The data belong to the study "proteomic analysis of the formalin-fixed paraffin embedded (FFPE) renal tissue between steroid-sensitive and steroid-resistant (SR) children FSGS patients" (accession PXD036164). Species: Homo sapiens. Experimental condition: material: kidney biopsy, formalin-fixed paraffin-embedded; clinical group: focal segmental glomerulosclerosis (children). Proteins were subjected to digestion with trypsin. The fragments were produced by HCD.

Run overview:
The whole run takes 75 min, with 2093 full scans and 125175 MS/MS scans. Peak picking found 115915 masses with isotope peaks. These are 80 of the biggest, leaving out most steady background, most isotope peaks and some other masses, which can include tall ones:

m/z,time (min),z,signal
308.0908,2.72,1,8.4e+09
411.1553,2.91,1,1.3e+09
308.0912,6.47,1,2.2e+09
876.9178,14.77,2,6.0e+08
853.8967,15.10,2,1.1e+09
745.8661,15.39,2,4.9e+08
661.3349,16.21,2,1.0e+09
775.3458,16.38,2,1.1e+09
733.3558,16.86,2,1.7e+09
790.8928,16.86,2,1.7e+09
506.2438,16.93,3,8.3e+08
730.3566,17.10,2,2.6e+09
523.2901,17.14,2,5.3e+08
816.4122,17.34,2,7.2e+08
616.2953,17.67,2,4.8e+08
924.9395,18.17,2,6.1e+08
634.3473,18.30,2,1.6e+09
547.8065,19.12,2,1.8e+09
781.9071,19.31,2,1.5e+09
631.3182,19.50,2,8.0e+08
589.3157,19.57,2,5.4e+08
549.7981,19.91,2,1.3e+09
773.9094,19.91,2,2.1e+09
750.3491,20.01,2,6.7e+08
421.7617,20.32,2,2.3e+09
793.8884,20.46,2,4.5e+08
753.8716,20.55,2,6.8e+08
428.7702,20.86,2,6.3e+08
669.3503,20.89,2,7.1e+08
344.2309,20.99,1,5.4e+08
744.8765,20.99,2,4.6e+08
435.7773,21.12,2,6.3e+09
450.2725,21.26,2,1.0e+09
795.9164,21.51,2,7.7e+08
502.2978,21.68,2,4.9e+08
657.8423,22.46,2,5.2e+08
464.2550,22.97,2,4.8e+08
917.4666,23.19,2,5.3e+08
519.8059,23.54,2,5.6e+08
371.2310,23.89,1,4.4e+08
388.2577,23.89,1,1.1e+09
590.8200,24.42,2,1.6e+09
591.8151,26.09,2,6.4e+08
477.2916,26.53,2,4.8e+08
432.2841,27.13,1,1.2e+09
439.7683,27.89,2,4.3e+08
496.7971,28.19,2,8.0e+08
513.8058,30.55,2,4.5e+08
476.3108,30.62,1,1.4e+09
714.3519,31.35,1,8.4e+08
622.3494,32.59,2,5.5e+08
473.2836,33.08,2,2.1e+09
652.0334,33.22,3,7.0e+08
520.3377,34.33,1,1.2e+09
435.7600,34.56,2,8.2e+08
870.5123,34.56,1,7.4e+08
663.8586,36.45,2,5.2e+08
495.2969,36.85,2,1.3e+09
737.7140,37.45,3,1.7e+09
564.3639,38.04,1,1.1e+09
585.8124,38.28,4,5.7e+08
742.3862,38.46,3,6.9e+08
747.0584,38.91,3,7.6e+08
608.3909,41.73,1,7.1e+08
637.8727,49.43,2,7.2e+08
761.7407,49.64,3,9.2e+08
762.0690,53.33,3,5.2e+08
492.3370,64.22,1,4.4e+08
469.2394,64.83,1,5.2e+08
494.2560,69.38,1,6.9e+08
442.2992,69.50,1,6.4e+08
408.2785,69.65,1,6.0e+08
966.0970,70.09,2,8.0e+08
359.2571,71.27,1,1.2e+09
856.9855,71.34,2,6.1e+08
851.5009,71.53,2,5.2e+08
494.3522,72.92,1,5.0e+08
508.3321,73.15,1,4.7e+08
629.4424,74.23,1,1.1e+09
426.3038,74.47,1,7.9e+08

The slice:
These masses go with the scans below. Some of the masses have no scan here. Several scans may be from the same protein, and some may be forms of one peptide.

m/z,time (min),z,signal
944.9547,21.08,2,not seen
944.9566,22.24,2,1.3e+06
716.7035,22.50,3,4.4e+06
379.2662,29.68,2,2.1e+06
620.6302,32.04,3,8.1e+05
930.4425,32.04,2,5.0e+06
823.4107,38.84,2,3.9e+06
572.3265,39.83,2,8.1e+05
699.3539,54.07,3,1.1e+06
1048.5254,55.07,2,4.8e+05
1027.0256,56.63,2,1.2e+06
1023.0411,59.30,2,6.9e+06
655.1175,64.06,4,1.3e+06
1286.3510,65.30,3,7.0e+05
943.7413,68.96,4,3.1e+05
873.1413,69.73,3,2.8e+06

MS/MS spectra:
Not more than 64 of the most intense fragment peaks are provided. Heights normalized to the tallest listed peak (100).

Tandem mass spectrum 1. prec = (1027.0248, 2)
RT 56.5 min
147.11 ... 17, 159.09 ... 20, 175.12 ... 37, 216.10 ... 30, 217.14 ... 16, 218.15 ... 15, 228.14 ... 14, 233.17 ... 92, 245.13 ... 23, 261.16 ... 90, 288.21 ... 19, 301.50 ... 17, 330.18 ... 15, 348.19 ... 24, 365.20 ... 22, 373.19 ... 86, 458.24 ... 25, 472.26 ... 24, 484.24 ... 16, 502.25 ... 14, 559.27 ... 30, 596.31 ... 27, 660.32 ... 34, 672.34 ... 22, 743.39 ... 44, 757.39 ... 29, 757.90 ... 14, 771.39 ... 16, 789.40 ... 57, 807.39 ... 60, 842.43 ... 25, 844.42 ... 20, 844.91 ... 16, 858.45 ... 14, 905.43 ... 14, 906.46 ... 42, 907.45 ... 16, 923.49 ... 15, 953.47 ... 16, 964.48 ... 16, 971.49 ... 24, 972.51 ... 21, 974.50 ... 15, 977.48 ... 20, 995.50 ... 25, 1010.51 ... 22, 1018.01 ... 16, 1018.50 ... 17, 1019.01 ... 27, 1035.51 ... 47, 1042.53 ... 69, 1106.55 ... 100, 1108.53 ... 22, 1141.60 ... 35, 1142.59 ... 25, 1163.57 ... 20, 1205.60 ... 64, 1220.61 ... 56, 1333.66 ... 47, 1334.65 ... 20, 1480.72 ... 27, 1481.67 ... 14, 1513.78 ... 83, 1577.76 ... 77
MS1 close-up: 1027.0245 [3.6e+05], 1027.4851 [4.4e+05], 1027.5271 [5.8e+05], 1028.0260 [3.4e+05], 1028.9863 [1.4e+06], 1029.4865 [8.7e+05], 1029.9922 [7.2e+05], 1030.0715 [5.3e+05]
Proposed sequence: no confident match

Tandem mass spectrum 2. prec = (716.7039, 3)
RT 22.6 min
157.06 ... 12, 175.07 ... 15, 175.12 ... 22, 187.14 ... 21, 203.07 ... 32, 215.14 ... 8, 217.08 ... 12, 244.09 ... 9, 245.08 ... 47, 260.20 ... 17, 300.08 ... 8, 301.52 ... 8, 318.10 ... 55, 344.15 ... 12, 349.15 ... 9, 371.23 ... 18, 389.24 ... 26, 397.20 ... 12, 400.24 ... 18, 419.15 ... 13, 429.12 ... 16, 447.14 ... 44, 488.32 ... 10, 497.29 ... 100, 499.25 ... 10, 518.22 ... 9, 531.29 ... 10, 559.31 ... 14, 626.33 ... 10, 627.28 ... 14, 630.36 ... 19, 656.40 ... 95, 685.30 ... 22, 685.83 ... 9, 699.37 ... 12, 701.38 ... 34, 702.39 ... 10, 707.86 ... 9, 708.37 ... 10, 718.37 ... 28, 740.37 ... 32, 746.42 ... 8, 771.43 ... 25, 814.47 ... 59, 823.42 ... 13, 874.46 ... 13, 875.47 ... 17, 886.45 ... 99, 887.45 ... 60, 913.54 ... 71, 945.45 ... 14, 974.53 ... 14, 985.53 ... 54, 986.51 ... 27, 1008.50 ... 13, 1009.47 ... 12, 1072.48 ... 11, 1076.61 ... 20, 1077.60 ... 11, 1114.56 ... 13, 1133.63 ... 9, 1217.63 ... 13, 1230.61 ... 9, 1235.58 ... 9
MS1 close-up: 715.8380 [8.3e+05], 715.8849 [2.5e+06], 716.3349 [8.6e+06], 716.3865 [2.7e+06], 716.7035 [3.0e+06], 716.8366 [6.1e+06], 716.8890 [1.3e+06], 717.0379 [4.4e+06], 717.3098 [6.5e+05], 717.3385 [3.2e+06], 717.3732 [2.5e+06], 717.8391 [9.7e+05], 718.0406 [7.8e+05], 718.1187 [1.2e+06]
Proposed sequence: DATSK[+28.0313]VALVYGQM[+15.9949]NEPPGAR [0.80]
From: ATP synthase F(1) complex subunit beta, mitochondrial (ATP5F1B, P06576), if the peptide is right
Ions assigned:
ion	m/z
y1	175.12
int(YGQ)	349.15
y4	400.24
y5	497.29
b5	531.29
y6	626.33
b6	630.36
b7	701.38
y7	740.37
b8	814.47
y8-CH4SO	823.42
b9	913.54
y19-NH3++	1008.50
y10	1072.48
b10	1076.61
b11	1133.63

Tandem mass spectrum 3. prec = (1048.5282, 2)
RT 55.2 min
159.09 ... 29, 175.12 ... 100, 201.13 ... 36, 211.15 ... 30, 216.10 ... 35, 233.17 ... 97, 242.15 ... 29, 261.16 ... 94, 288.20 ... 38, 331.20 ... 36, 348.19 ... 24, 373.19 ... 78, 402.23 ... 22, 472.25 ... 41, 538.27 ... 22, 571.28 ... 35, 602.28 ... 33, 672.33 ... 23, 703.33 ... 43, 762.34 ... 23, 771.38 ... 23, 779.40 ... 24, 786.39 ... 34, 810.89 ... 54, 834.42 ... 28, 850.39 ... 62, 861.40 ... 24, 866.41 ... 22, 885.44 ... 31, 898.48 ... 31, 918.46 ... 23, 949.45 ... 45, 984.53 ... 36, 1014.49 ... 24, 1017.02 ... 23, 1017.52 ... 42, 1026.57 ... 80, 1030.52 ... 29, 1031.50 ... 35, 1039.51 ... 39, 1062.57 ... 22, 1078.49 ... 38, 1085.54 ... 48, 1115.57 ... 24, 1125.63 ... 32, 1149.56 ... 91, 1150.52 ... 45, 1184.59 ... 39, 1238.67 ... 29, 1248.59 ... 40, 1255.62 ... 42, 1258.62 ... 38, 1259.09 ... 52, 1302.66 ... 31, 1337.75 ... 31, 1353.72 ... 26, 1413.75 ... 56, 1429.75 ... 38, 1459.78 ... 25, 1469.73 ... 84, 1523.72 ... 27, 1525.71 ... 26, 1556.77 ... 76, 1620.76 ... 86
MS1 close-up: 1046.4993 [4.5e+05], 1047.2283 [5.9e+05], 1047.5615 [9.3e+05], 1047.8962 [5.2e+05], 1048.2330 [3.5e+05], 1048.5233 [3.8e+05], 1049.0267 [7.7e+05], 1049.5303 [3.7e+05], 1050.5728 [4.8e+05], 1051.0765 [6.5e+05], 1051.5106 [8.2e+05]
Proposed sequence: FLSQPFQVAEVFTGH[+57.0215]M[+15.9949]GK [0.70]
From: ATP synthase F(1) complex subunit beta, mitochondrial (ATP5F1B, P06576), if the peptide is right
Ions assigned:
ion	m/z
a2	233.17
b2	261.16
b3	348.19
int(PFQV)	472.25
y5	602.28
int(PFQVAE)	672.33
b6-NH3	703.33
y7-CH4SO	786.39
y14++	810.89
y7	850.39
y15-NH3++	866.41
y8	949.45
y9-CH4SO	1014.49
parent-H2O++	1039.51
y9	1078.49
y10	1149.56
y11-CH4SO	1184.59
y11	1248.59
y13	1523.72
y14	1620.76

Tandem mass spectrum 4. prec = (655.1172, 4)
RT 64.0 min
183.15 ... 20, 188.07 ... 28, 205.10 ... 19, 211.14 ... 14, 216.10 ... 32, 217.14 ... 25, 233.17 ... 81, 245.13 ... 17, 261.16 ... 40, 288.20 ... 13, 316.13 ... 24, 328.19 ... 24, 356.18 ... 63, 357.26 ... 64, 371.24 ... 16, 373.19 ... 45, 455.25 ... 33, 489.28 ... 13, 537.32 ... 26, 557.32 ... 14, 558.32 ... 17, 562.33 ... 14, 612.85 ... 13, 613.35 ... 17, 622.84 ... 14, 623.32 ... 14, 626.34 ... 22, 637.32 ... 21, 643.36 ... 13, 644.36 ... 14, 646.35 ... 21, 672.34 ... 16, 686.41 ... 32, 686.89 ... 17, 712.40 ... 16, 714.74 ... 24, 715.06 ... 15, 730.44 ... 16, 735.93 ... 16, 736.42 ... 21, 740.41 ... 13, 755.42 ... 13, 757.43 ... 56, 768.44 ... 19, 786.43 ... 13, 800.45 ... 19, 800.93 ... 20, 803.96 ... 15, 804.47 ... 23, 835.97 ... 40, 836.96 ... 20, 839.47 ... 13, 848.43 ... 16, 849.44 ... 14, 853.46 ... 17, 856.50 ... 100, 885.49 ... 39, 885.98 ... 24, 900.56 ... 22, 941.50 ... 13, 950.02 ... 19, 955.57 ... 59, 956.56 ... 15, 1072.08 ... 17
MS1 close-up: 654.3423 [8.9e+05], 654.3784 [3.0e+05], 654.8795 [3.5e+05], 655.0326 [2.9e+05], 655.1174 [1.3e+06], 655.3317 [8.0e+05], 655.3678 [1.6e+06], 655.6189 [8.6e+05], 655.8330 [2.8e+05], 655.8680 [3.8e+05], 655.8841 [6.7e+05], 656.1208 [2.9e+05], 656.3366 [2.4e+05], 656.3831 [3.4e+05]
Proposed sequence: FLSQPFQVAEVFTGHM[+15.9949]GK[+28.0313]LVPLK [0.80]
From: ATP synthase F(1) complex subunit beta, mitochondrial (ATP5F1B, P06576), if the peptide is right
Ions assigned:
ion	m/z
a2	233.17
b2	261.16
y3	357.26
int(QPF)	373.19
y10++	562.33
y11++	612.85
y12++	686.41
y19+++	714.74
y13++	735.93
y20+++	757.43
y21+++	786.43
y14++	800.45
y15++	835.97
b7	848.43
y16++	885.49

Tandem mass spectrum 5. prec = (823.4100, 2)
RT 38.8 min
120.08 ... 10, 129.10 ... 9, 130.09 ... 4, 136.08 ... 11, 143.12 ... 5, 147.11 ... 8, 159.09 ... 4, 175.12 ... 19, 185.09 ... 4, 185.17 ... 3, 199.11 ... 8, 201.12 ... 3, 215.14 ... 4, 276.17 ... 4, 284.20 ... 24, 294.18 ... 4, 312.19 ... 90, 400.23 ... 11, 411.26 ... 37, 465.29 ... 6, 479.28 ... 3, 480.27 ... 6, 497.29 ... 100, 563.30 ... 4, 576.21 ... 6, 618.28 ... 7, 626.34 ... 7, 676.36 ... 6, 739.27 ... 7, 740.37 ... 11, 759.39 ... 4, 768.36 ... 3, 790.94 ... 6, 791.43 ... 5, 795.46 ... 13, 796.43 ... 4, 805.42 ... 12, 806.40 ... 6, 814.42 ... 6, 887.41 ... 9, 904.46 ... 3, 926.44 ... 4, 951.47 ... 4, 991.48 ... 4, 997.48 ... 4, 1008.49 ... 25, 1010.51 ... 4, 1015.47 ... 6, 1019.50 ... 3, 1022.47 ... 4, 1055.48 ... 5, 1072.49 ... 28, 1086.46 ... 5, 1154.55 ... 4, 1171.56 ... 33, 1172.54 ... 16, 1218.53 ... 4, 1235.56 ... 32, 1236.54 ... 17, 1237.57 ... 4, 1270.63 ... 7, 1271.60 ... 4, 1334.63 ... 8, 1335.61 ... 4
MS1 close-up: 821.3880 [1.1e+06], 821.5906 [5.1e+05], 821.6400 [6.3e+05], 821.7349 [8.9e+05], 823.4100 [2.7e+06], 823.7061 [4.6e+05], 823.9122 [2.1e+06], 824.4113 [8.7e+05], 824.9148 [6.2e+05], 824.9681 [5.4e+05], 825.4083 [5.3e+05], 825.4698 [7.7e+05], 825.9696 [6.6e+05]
Proposed sequence: [+27.9949]-VALVYGQM[+15.9949]NEPPGAR [0.90]
From: ATP synthase F(1) complex subunit beta, mitochondrial (ATP5F1B, P06576)
Ions assigned:
ion	m/z
imm(Y)	136.08
y1	175.12
b2	199.11
a3	284.20
b3-H2O	294.18
b3	312.19
y4	400.23
b4	411.26
y5-NH3	480.27
y5	497.29
y11++	618.28
y6	626.34
y7	740.37
parent-H2O++	814.42
y8	887.41
y9-CH4SO	951.47
y10-CH4SO	1008.49
y9	1015.47
y10	1072.49
y11-CH4SO	1171.56
y11-NH3	1218.53
y11	1235.56
y12-CH4SO	1270.63
y12	1334.63

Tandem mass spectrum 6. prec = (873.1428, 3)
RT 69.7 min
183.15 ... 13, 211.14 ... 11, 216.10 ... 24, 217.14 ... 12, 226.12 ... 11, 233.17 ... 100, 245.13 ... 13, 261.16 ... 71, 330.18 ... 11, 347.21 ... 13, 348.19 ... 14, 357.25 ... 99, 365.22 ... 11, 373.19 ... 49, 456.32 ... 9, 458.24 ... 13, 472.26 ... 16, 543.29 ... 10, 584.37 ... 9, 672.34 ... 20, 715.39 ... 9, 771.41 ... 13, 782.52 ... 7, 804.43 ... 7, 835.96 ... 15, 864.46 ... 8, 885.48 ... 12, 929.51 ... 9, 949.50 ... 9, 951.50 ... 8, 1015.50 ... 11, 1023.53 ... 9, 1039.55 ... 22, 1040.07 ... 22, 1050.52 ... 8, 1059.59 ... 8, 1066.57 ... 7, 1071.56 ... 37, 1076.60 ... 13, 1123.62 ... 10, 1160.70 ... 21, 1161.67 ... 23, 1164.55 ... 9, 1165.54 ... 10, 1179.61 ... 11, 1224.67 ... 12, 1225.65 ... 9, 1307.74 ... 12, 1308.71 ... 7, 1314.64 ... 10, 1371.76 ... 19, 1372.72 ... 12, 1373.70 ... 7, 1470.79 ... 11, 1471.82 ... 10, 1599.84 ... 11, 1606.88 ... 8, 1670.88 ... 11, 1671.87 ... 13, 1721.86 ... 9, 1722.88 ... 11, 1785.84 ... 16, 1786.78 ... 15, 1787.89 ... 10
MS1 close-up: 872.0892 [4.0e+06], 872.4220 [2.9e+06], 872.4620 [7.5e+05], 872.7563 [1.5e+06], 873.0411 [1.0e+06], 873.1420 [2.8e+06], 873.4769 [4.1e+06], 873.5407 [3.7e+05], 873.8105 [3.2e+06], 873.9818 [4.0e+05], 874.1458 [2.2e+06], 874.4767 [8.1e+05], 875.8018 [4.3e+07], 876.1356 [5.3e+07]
Proposed sequence: FLSQPFQVAEVFTGHM[+15.9949]GK[+27.9949]LVPLK [0.85]
From: ATP synthase F(1) complex subunit beta, mitochondrial (ATP5F1B, P06576)
Ions assigned:
ion	m/z
int(PL-CO)	183.15
int(PL)	211.14
int(SQ)	216.10
int(QP)	226.12
a2	233.17
int(PF)	245.13
b2	261.16
b3-H2O	330.18
b3	348.19
y3	357.25
y4	456.32
b4-H2O	458.24
int(PFQVA)	543.29
int(PFQVAE)	672.34
y7	782.52
y15++	835.96
y16++	885.48
y17++	949.50
y19++	1071.56
y10	1123.62
b21++	1179.61
y11	1224.67
y12-CH4SO	1307.74
y12	1371.76
y13	1470.79
y14	1599.84
y15-CH4SO	1606.88
y15	1670.88
y15 isotope	1671.87

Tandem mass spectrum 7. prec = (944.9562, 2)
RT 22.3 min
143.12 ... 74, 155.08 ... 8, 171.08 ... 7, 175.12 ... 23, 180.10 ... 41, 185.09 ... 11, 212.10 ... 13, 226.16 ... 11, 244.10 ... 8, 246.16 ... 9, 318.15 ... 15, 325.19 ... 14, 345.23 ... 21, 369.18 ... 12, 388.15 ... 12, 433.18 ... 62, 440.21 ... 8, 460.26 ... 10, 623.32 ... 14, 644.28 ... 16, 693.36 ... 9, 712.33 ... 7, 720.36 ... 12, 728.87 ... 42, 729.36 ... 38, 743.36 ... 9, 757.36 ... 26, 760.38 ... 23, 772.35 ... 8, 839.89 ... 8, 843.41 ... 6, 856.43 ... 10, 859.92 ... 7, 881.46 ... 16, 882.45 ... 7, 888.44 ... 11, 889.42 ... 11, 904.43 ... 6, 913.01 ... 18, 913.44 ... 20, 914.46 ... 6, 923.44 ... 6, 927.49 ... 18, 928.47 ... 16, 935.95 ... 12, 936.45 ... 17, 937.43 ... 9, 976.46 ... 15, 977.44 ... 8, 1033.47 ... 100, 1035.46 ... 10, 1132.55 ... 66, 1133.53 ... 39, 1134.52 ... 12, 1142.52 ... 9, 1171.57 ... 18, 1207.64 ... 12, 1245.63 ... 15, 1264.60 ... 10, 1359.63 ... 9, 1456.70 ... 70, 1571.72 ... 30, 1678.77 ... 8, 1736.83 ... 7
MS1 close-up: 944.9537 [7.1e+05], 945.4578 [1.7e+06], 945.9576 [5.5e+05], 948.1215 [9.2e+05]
Proposed sequence: [+57.0215]-IM[+15.9949]DPNIVGSEHYDVAR [0.90]
From: ATP synthase F(1) complex subunit beta, mitochondrial (ATP5F1B, P06576)
Ions assigned:
ion	m/z
a1	143.12
y1	175.12
int(PN)	212.10
y2	246.16
b2	318.15
y3	345.23
b3-CH4SO	369.18
b3	433.18
int(DPNI)	440.21
y4	460.26
y5	623.32
b5	644.28
b6-CH4SO	693.36
y13-NH3++	720.36
y13++	728.87
a6	729.36
b6	757.36
y6	760.38
b7	856.43
y7	889.42
b8	913.44
parent-H2O++	935.95
parent-NH3++	936.45
y8	976.46
y9	1033.47
y10	1132.55
y11	1245.63
y13	1456.70
y14	1571.72

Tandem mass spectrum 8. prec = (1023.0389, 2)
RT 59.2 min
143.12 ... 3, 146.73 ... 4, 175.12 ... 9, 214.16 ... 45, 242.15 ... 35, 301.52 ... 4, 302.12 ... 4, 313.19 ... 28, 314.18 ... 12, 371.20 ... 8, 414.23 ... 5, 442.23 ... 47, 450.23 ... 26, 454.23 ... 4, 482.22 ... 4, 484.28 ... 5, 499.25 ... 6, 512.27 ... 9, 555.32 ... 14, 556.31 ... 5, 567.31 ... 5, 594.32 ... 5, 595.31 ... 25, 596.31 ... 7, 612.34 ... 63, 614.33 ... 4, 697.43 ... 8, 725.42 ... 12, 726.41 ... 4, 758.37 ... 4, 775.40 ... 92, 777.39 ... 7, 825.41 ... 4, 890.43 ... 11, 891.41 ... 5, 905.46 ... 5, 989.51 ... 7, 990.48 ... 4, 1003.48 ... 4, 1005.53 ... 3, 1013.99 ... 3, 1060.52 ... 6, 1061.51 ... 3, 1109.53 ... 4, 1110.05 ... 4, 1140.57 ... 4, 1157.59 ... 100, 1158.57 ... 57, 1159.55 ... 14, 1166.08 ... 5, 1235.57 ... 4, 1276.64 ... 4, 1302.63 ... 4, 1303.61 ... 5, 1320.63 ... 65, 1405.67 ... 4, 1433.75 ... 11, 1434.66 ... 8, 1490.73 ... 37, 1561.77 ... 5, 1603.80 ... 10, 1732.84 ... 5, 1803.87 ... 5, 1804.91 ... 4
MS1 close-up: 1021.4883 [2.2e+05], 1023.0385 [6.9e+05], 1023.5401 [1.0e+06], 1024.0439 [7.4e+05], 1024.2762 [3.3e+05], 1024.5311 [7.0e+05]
Proposed sequence: [+57.0215]-AIAELGIYPAVDPLDSTSR [0.75]
From: ATP synthase F(1) complex subunit beta, mitochondrial (ATP5F1B, P06576), if the peptide is right
Ions assigned:
ion	m/z
y1	175.12
a2	214.16
b2	242.15
b3	313.19
int(AELG)	371.20
b4	442.23
y4	450.23
b5	555.32
b6-H2O	594.32
b6	612.34
a7	697.43
b7	725.42
y7-NH3	758.37
y7	775.40
y8	890.43
y9	989.51
y10	1060.52
y11-NH3	1140.57
y11	1157.59
y12-H2O	1302.63
y12-NH3	1303.61
y12	1320.63
y13	1433.75
y14	1490.73

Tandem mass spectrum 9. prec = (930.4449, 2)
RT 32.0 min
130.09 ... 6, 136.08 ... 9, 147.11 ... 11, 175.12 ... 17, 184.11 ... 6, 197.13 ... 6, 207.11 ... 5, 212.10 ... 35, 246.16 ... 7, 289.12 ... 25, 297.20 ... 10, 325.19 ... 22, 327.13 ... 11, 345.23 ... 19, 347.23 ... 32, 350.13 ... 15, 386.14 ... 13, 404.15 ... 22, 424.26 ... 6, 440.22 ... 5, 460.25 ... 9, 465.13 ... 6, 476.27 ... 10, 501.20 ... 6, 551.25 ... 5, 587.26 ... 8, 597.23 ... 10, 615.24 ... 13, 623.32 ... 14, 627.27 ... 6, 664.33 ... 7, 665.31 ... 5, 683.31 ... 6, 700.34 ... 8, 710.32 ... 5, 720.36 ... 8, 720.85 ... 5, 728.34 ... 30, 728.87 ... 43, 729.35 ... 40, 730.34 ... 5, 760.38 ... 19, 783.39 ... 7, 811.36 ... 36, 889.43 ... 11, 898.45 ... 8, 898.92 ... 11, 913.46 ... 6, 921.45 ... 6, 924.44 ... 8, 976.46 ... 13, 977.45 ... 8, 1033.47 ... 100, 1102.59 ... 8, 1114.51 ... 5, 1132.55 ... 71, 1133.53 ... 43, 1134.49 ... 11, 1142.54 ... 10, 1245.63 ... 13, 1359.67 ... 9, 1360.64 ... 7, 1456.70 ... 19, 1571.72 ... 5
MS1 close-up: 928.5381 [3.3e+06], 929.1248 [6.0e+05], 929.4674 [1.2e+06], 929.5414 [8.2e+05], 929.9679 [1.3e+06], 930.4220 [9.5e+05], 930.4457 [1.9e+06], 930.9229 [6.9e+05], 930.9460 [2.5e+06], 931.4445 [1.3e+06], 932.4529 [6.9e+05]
Relative to scan 7, this peptide measures about 29.02 Da lighter. The peaks in common include scan 7's y6, y7, y8, y9, y10, y11, y13 and y13++. Shifted by that mass: scan 7's b2 to 289.12, b3 to 404.15, b5 to 615.24, b6 to 728.34.
Proposed sequence: [+27.9949]-IM[+15.9949]DPNIVGSEHYDVAR [0.85]
From: ATP synthase F(1) complex subunit beta, mitochondrial (ATP5F1B, P06576)
Ions assigned:
ion	m/z
imm(Y)	136.08
y1	175.12
int(PN-CO)	184.11
int(PN)	212.10
y2	246.16
b2	289.12
int(PNI)	325.19
int(DPN)	327.13
y3	345.23
b3-H2O	386.14
b3	404.15
int(PNIV)	424.26
y4	460.25
b4	501.20
b5-CH4SO	551.25
b5-H2O	597.23
b5	615.24
y5	623.32
b6-CH4SO	664.33
b6-H2O	710.32
y13-NH3++	720.36
b6	728.34
y13++	728.87
y6	760.38
y7	889.43
y8	976.46
y9	1033.47
y10	1132.55
y11	1245.63
y12	1359.67
y13	1456.70

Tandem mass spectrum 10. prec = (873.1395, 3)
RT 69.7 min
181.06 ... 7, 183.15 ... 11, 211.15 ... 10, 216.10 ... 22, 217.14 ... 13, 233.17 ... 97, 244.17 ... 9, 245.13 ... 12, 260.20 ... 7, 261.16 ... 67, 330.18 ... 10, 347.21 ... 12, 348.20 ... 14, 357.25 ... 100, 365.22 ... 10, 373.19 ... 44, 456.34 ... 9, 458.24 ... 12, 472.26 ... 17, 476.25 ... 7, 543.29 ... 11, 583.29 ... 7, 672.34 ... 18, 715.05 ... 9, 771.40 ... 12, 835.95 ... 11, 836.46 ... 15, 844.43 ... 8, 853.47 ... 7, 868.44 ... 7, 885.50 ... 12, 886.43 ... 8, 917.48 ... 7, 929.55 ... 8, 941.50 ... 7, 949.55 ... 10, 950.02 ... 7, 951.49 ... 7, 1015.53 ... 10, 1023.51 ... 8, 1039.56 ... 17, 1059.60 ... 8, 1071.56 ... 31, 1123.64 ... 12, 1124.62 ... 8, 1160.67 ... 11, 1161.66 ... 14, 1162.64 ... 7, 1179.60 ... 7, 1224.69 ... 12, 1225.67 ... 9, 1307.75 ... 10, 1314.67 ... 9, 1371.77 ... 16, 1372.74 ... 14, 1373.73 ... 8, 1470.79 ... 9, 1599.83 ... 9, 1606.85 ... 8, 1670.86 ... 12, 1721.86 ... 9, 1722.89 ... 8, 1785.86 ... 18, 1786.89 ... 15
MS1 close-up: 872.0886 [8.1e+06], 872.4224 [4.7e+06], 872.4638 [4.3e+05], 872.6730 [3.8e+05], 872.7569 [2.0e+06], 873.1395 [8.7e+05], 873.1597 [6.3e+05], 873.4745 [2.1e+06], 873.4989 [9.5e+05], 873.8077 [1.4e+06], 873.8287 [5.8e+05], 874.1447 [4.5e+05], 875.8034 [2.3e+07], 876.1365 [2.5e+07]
Same precursor as scan 6 and at about the same time. Shared peaks include scan 6's y11, y12, y13, y14, y15, y15++, y16++ and y19++.
Proposed sequence: FLSQPFQVAEVFTGHM[+15.9949]GK[+27.9949]LVPLK [0.80]
From: ATP synthase F(1) complex subunit beta, mitochondrial (ATP5F1B, P06576), if the peptide is right
Ions assigned:
ion	m/z
int(PL-CO)	183.15
int(PL)	211.15
int(SQ)	216.10
int(PF-CO)	217.14
a2	233.17
int(PF)	245.13
y2	260.20
b2	261.16
b3-H2O	330.18
b3	348.20
y3	357.25
int(QPF)	373.19
b4-H2O	458.24
int(PFQV)	472.26
b4	476.25
int(PFQVA)	543.29
int(PFQVAE)	672.34
y15++	835.95
y16++	885.50
y8	929.55
y19++	1071.56
y10	1123.64
b21++	1179.60
y11	1224.69
y12-CH4SO	1307.75
y12	1371.77
y13	1470.79
y14	1599.83
y15	1670.86

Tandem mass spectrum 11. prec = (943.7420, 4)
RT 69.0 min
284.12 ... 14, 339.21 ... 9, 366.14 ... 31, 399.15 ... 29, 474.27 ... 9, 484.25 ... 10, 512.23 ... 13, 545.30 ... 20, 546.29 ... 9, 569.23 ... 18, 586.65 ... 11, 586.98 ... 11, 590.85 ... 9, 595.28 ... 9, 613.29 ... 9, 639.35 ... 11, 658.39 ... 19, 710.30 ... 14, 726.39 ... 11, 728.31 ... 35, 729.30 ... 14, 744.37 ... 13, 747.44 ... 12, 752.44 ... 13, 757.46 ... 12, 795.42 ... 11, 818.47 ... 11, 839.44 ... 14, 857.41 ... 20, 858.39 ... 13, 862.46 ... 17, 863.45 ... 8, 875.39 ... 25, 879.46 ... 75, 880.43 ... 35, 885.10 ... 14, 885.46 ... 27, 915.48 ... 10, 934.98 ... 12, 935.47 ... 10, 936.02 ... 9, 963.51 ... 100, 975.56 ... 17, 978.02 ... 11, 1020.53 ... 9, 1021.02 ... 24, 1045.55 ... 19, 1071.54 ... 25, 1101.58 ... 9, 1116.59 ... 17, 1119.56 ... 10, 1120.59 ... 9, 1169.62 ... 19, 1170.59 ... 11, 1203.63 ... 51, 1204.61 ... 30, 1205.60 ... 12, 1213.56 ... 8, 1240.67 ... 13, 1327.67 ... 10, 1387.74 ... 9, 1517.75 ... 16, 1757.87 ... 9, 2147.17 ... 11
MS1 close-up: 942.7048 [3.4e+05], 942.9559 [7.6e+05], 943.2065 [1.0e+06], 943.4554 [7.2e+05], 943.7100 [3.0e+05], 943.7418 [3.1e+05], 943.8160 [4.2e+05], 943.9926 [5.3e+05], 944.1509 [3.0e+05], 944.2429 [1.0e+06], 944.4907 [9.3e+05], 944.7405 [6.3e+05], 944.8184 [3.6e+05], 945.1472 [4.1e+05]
Proposed sequence: GSITSVQAIYVPADDLTDPAPATTFAH[+57.0215]LDATTVLSR [0.40]
From: ATP synthase F(1) complex subunit beta, mitochondrial (ATP5F1B, P06576), if the peptide is right
Ions assigned:
ion	m/z
int(PAD)	284.12
int(PADD)	399.15
int(PADDL)	512.23
y16+++	586.65
y6-H2O	658.39
y7	747.44
y14++	795.42
y8	862.46
y16++	879.46
y25+++	885.10
y18++	963.51
y9	975.56
b10	1020.53
y19++	1021.02
y20++	1071.54
b11-H2O	1101.58
y21-NH3++	1119.56
y10	1169.62
y11	1240.67
y12	1387.74
b15	1517.75
y33++	1757.87

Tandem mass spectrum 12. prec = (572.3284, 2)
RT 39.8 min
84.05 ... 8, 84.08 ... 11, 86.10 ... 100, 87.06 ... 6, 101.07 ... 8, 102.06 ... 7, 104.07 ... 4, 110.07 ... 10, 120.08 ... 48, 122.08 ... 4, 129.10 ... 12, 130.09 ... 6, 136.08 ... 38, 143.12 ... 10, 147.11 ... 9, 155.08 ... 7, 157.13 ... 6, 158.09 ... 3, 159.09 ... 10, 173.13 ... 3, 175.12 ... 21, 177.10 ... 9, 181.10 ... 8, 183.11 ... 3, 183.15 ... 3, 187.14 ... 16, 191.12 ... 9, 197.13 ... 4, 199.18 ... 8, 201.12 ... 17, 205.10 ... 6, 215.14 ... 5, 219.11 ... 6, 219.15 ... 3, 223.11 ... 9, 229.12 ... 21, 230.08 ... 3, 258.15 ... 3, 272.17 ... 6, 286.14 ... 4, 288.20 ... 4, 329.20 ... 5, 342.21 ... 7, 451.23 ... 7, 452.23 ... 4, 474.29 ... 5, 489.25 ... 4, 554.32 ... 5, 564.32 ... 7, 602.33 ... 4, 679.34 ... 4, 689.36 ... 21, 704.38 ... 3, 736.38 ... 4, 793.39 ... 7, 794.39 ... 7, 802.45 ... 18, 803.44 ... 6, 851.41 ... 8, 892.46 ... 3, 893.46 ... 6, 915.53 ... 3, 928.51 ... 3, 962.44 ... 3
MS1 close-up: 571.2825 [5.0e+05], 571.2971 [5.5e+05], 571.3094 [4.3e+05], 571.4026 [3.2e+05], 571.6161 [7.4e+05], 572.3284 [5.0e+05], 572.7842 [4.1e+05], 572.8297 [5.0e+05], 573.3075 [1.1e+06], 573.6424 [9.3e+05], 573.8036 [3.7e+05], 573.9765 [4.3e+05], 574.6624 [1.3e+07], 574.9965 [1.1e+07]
Proposed sequence: DLIISIENAR [0.90]
From: H(+)/Cl(-) exchange transporter 5 (CLCN5, P51795)
Ions assigned:
ion	m/z
imm(E-H2O)	84.05
imm(L/I)	86.10
imm(N)	87.06
imm(E)	102.06
y1-NH3	158.09
y1	175.12
a2	201.12
b2	229.12
b3	342.21
y4	489.25
y5	602.33
y6	689.36
y7	802.45
y8	915.53

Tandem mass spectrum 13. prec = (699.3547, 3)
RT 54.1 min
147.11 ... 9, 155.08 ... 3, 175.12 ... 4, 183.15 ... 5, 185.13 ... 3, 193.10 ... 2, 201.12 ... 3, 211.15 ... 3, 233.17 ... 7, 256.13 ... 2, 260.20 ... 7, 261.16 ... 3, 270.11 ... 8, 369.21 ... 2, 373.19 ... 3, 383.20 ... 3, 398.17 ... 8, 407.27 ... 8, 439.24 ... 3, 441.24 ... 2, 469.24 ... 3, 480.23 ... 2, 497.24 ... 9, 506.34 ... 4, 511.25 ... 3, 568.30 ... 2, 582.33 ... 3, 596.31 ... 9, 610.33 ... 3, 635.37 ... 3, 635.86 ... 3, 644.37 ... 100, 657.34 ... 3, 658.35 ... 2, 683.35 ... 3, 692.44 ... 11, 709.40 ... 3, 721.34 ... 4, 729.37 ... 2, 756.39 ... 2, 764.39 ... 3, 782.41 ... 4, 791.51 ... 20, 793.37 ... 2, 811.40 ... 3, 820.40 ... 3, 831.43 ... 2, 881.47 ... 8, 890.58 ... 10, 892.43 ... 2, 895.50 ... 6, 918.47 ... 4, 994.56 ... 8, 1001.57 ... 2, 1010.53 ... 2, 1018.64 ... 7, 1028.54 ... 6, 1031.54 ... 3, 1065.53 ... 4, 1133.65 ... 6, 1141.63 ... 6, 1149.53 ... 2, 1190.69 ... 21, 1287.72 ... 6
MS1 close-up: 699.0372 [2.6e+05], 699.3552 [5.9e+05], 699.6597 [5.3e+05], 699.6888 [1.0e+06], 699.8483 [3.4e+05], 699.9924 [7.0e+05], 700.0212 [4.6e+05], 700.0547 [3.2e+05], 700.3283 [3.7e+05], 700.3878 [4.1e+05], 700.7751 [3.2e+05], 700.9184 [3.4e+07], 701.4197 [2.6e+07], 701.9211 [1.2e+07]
Proposed sequence: FLSQPFQVAE[+57.0215]VFTGHM[+15.9949]GK [0.25] or [+57.0215]-FLSQPFQVAEVFTGHM[+15.9949]GK [0.15]
Same sequence; the site is what is uncertain.
From: ATP synthase F(1) complex subunit beta, mitochondrial (ATP5F1B, P06576), if the peptide is right
Ions assigned (first sequence):
ion	m/z
y1	147.11
a2	233.17
b2	261.16
y7-CH4SO	729.37
y7	793.37
y8	892.43
y10	1149.53

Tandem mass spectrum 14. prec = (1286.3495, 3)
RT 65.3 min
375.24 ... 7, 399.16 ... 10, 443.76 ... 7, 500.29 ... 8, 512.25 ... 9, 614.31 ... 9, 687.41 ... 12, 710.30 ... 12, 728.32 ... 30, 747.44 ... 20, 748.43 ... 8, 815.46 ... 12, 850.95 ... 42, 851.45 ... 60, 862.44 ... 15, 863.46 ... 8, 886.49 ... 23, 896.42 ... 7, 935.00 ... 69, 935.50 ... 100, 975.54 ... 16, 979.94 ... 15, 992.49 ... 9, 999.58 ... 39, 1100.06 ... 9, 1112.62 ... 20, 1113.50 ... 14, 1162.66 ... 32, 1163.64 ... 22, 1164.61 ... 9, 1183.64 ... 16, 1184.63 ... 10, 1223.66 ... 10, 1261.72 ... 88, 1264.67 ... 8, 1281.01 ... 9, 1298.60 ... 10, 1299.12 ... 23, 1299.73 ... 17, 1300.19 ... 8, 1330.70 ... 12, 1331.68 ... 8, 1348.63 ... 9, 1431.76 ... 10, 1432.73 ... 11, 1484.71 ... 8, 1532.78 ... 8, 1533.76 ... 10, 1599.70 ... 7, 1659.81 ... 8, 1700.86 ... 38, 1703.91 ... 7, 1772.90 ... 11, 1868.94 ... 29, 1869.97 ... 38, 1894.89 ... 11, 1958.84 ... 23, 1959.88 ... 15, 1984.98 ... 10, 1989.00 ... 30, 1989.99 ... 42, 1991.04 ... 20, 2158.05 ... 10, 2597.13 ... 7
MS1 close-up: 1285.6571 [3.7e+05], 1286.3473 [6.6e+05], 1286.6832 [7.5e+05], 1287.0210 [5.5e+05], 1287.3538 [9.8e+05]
Proposed sequence: K[+14.0157]GSITSVQAIYVPADDLTDPAPATTFAHLDATTVLSR [0.35]
From: ATP synthase F(1) complex subunit beta, mitochondrial (ATP5F1B, P06576), if the peptide is right
Ions assigned:
ion	m/z
y3	375.24
b9++	443.76
b10++	500.29
b7	687.41
y7	747.44
b8	815.46
y16++	850.95
y16++ isotope	851.45
b9	886.49
y18++	935.00
y18++ isotope	935.50
y9	975.54
y19++	992.49
b10	999.58
y10	1112.62
b11	1162.66
y11	1183.64
b12	1261.72
y12	1330.70
y13	1431.76
b28-H2O++	1432.73
y14	1532.78
b19	1989.00
b19 isotope	1989.99

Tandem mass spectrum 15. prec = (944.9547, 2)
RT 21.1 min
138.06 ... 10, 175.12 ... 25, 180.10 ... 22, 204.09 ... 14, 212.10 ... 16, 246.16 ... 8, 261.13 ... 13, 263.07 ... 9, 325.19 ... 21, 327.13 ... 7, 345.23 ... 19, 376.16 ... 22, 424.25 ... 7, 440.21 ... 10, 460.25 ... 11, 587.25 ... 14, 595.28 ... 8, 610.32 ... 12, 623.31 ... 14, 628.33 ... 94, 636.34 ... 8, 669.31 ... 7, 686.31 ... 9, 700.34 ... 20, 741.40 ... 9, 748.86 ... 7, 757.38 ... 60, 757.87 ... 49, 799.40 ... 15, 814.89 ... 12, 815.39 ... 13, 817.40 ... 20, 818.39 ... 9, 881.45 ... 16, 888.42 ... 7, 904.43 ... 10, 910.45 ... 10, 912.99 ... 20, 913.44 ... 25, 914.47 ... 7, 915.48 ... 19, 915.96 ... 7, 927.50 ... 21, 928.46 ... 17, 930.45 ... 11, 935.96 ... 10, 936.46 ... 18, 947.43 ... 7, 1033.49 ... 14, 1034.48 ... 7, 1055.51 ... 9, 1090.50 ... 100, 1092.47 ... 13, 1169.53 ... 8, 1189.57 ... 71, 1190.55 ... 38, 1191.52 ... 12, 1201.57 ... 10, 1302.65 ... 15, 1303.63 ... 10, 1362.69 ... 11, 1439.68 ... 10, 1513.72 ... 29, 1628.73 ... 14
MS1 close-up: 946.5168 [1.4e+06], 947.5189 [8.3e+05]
The same precursor as scan 7. A modification may sit on another residue here, which would move the fragments between the two sites. The peaks in common include that scan's y1, y2, y3, y4 and y5.
Proposed sequence: IM[+15.9949]DPNIVGSEH[+57.0215]YDVAR [0.75]
From: ATP synthase F(1) complex subunit beta, mitochondrial (ATP5F1B, P06576), if the peptide is right
Ions assigned:
ion	m/z
y1	175.12
int(PN)	212.10
y2	246.16
b2	261.13
int(M[+15.9949]D)	263.07
int(PNI)	325.19
int(DPN)	327.13
y3	345.23
b3	376.16
int(DPNI)	440.21
y4	460.25
b5	587.25
y10++	595.28
y5	623.31
b6-CH4SO	636.34
b6	700.34
y13-NH3++	748.86
y13++	757.38
b7	799.40
y14++	814.89
y14++ isotope	815.39
y6	817.40
parent-H2O++	935.96
parent-H2O++ isotope	936.46
y9	1090.50
y10	1189.57
y11	1302.65
y13	1513.72

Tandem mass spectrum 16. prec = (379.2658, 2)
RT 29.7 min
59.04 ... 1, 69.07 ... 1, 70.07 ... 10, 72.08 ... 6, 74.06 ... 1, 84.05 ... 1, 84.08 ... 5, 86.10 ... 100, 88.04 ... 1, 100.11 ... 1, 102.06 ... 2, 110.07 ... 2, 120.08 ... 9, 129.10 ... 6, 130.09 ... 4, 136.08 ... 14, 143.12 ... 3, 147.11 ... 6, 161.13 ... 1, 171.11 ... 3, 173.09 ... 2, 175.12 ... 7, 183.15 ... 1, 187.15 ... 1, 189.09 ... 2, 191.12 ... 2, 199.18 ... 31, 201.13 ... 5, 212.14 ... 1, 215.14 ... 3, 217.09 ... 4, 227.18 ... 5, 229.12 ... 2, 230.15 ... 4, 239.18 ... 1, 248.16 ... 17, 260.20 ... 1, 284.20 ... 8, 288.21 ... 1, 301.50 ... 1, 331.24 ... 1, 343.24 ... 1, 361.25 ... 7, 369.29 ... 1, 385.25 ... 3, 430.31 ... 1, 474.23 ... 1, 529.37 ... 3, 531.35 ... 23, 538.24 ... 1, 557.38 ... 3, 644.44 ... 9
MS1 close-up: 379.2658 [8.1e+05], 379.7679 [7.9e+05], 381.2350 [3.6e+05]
Proposed sequence: LLGIITK [0.90]
From: H(+)/Cl(-) exchange transporter 5 (CLCN5, P51795) (or a close relative)
Ions assigned:
ion	m/z
imm(T)	74.06
imm(K-NH3)	84.08
imm(L/I)	86.10
y1-H2O	129.10
y1-NH3	130.09
int(LG-CO)	143.12
y1	147.11
int(LG)	171.11
int(IT-CO)	187.15
a2	199.18
int(IT)	215.14
b2	227.18
y2-H2O	230.15
y2	248.16
b3	284.20
y3-H2O	343.24
y3	361.25
y5	531.35
y6	644.44

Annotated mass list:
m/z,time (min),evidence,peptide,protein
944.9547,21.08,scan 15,IM[+15.9949]DPNIVGSEH[+57.0215]YDVAR (uncertain),"ATP5F1B, if the peptide is right"
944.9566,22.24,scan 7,[+57.0215]-IM[+15.9949]DPNIVGSEHYDVAR,ATP5F1B
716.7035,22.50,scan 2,DATSK[+28.0313]VALVYGQM[+15.9949]NEPPGAR (uncertain),"ATP5F1B, if the peptide is right"
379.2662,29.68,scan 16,LLGIITK,CLCN5 (or a close relative)
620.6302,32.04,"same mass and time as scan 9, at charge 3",[+27.9949]-IM[+15.9949]DPNIVGSEHYDVAR,ATP5F1B
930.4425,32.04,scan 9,[+27.9949]-IM[+15.9949]DPNIVGSEHYDVAR,ATP5F1B
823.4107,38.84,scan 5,[+27.9949]-VALVYGQM[+15.9949]NEPPGAR,ATP5F1B
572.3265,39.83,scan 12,DLIISIENAR,CLCN5
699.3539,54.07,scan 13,FLSQPFQVAE[+57.0215]VFTGHM[+15.9949]GK (only a guess),"ATP5F1B, if the peptide is right"
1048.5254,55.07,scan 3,FLSQPFQVAEVFTGH[+57.0215]M[+15.9949]GK (uncertain),"ATP5F1B, if the peptide is right"
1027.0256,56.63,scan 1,unknown,-
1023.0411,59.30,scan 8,[+57.0215]-AIAELGIYPAVDPLDSTSR (uncertain),"ATP5F1B, if the peptide is right"
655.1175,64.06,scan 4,FLSQPFQVAEVFTGHM[+15.9949]GK[+28.0313]LVPLK (uncertain),"ATP5F1B, if the peptide is right"
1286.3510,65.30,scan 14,K[+14.0157]GSITSVQAIYVPADDLTDPAPATTFAHLDATTVLSR (only a guess),"ATP5F1B, if the peptide is right"
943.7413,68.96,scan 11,GSITSVQAIYVPADDLTDPAPATTFAH[+57.0215]LDATTVLSR (only a guess),"ATP5F1B, if the peptide is right"
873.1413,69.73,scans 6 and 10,FLSQPFQVAEVFTGHM[+15.9949]GK[+27.9949]LVPLK,ATP5F1B

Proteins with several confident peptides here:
- Scans 5, 6, 7 and 9: 3 peptides of ATP synthase F(1) complex subunit beta, mitochondrial (ATP5F1B, P06576). These scans cover residues 265-279, 407-422 and 463-485 of its 529 residues. Scans 2, 3, 4, 8, 10, 11, 13, 14 and 15 may belong here too.
- Scans 12 and 16: 2 peptides of H(+)/Cl(-) exchange transporter 5 (CLCN5, P51795). These scans cover residues 709-718 and 789-795 of its 816 residues. 1 of the peptides could also come from a close relative.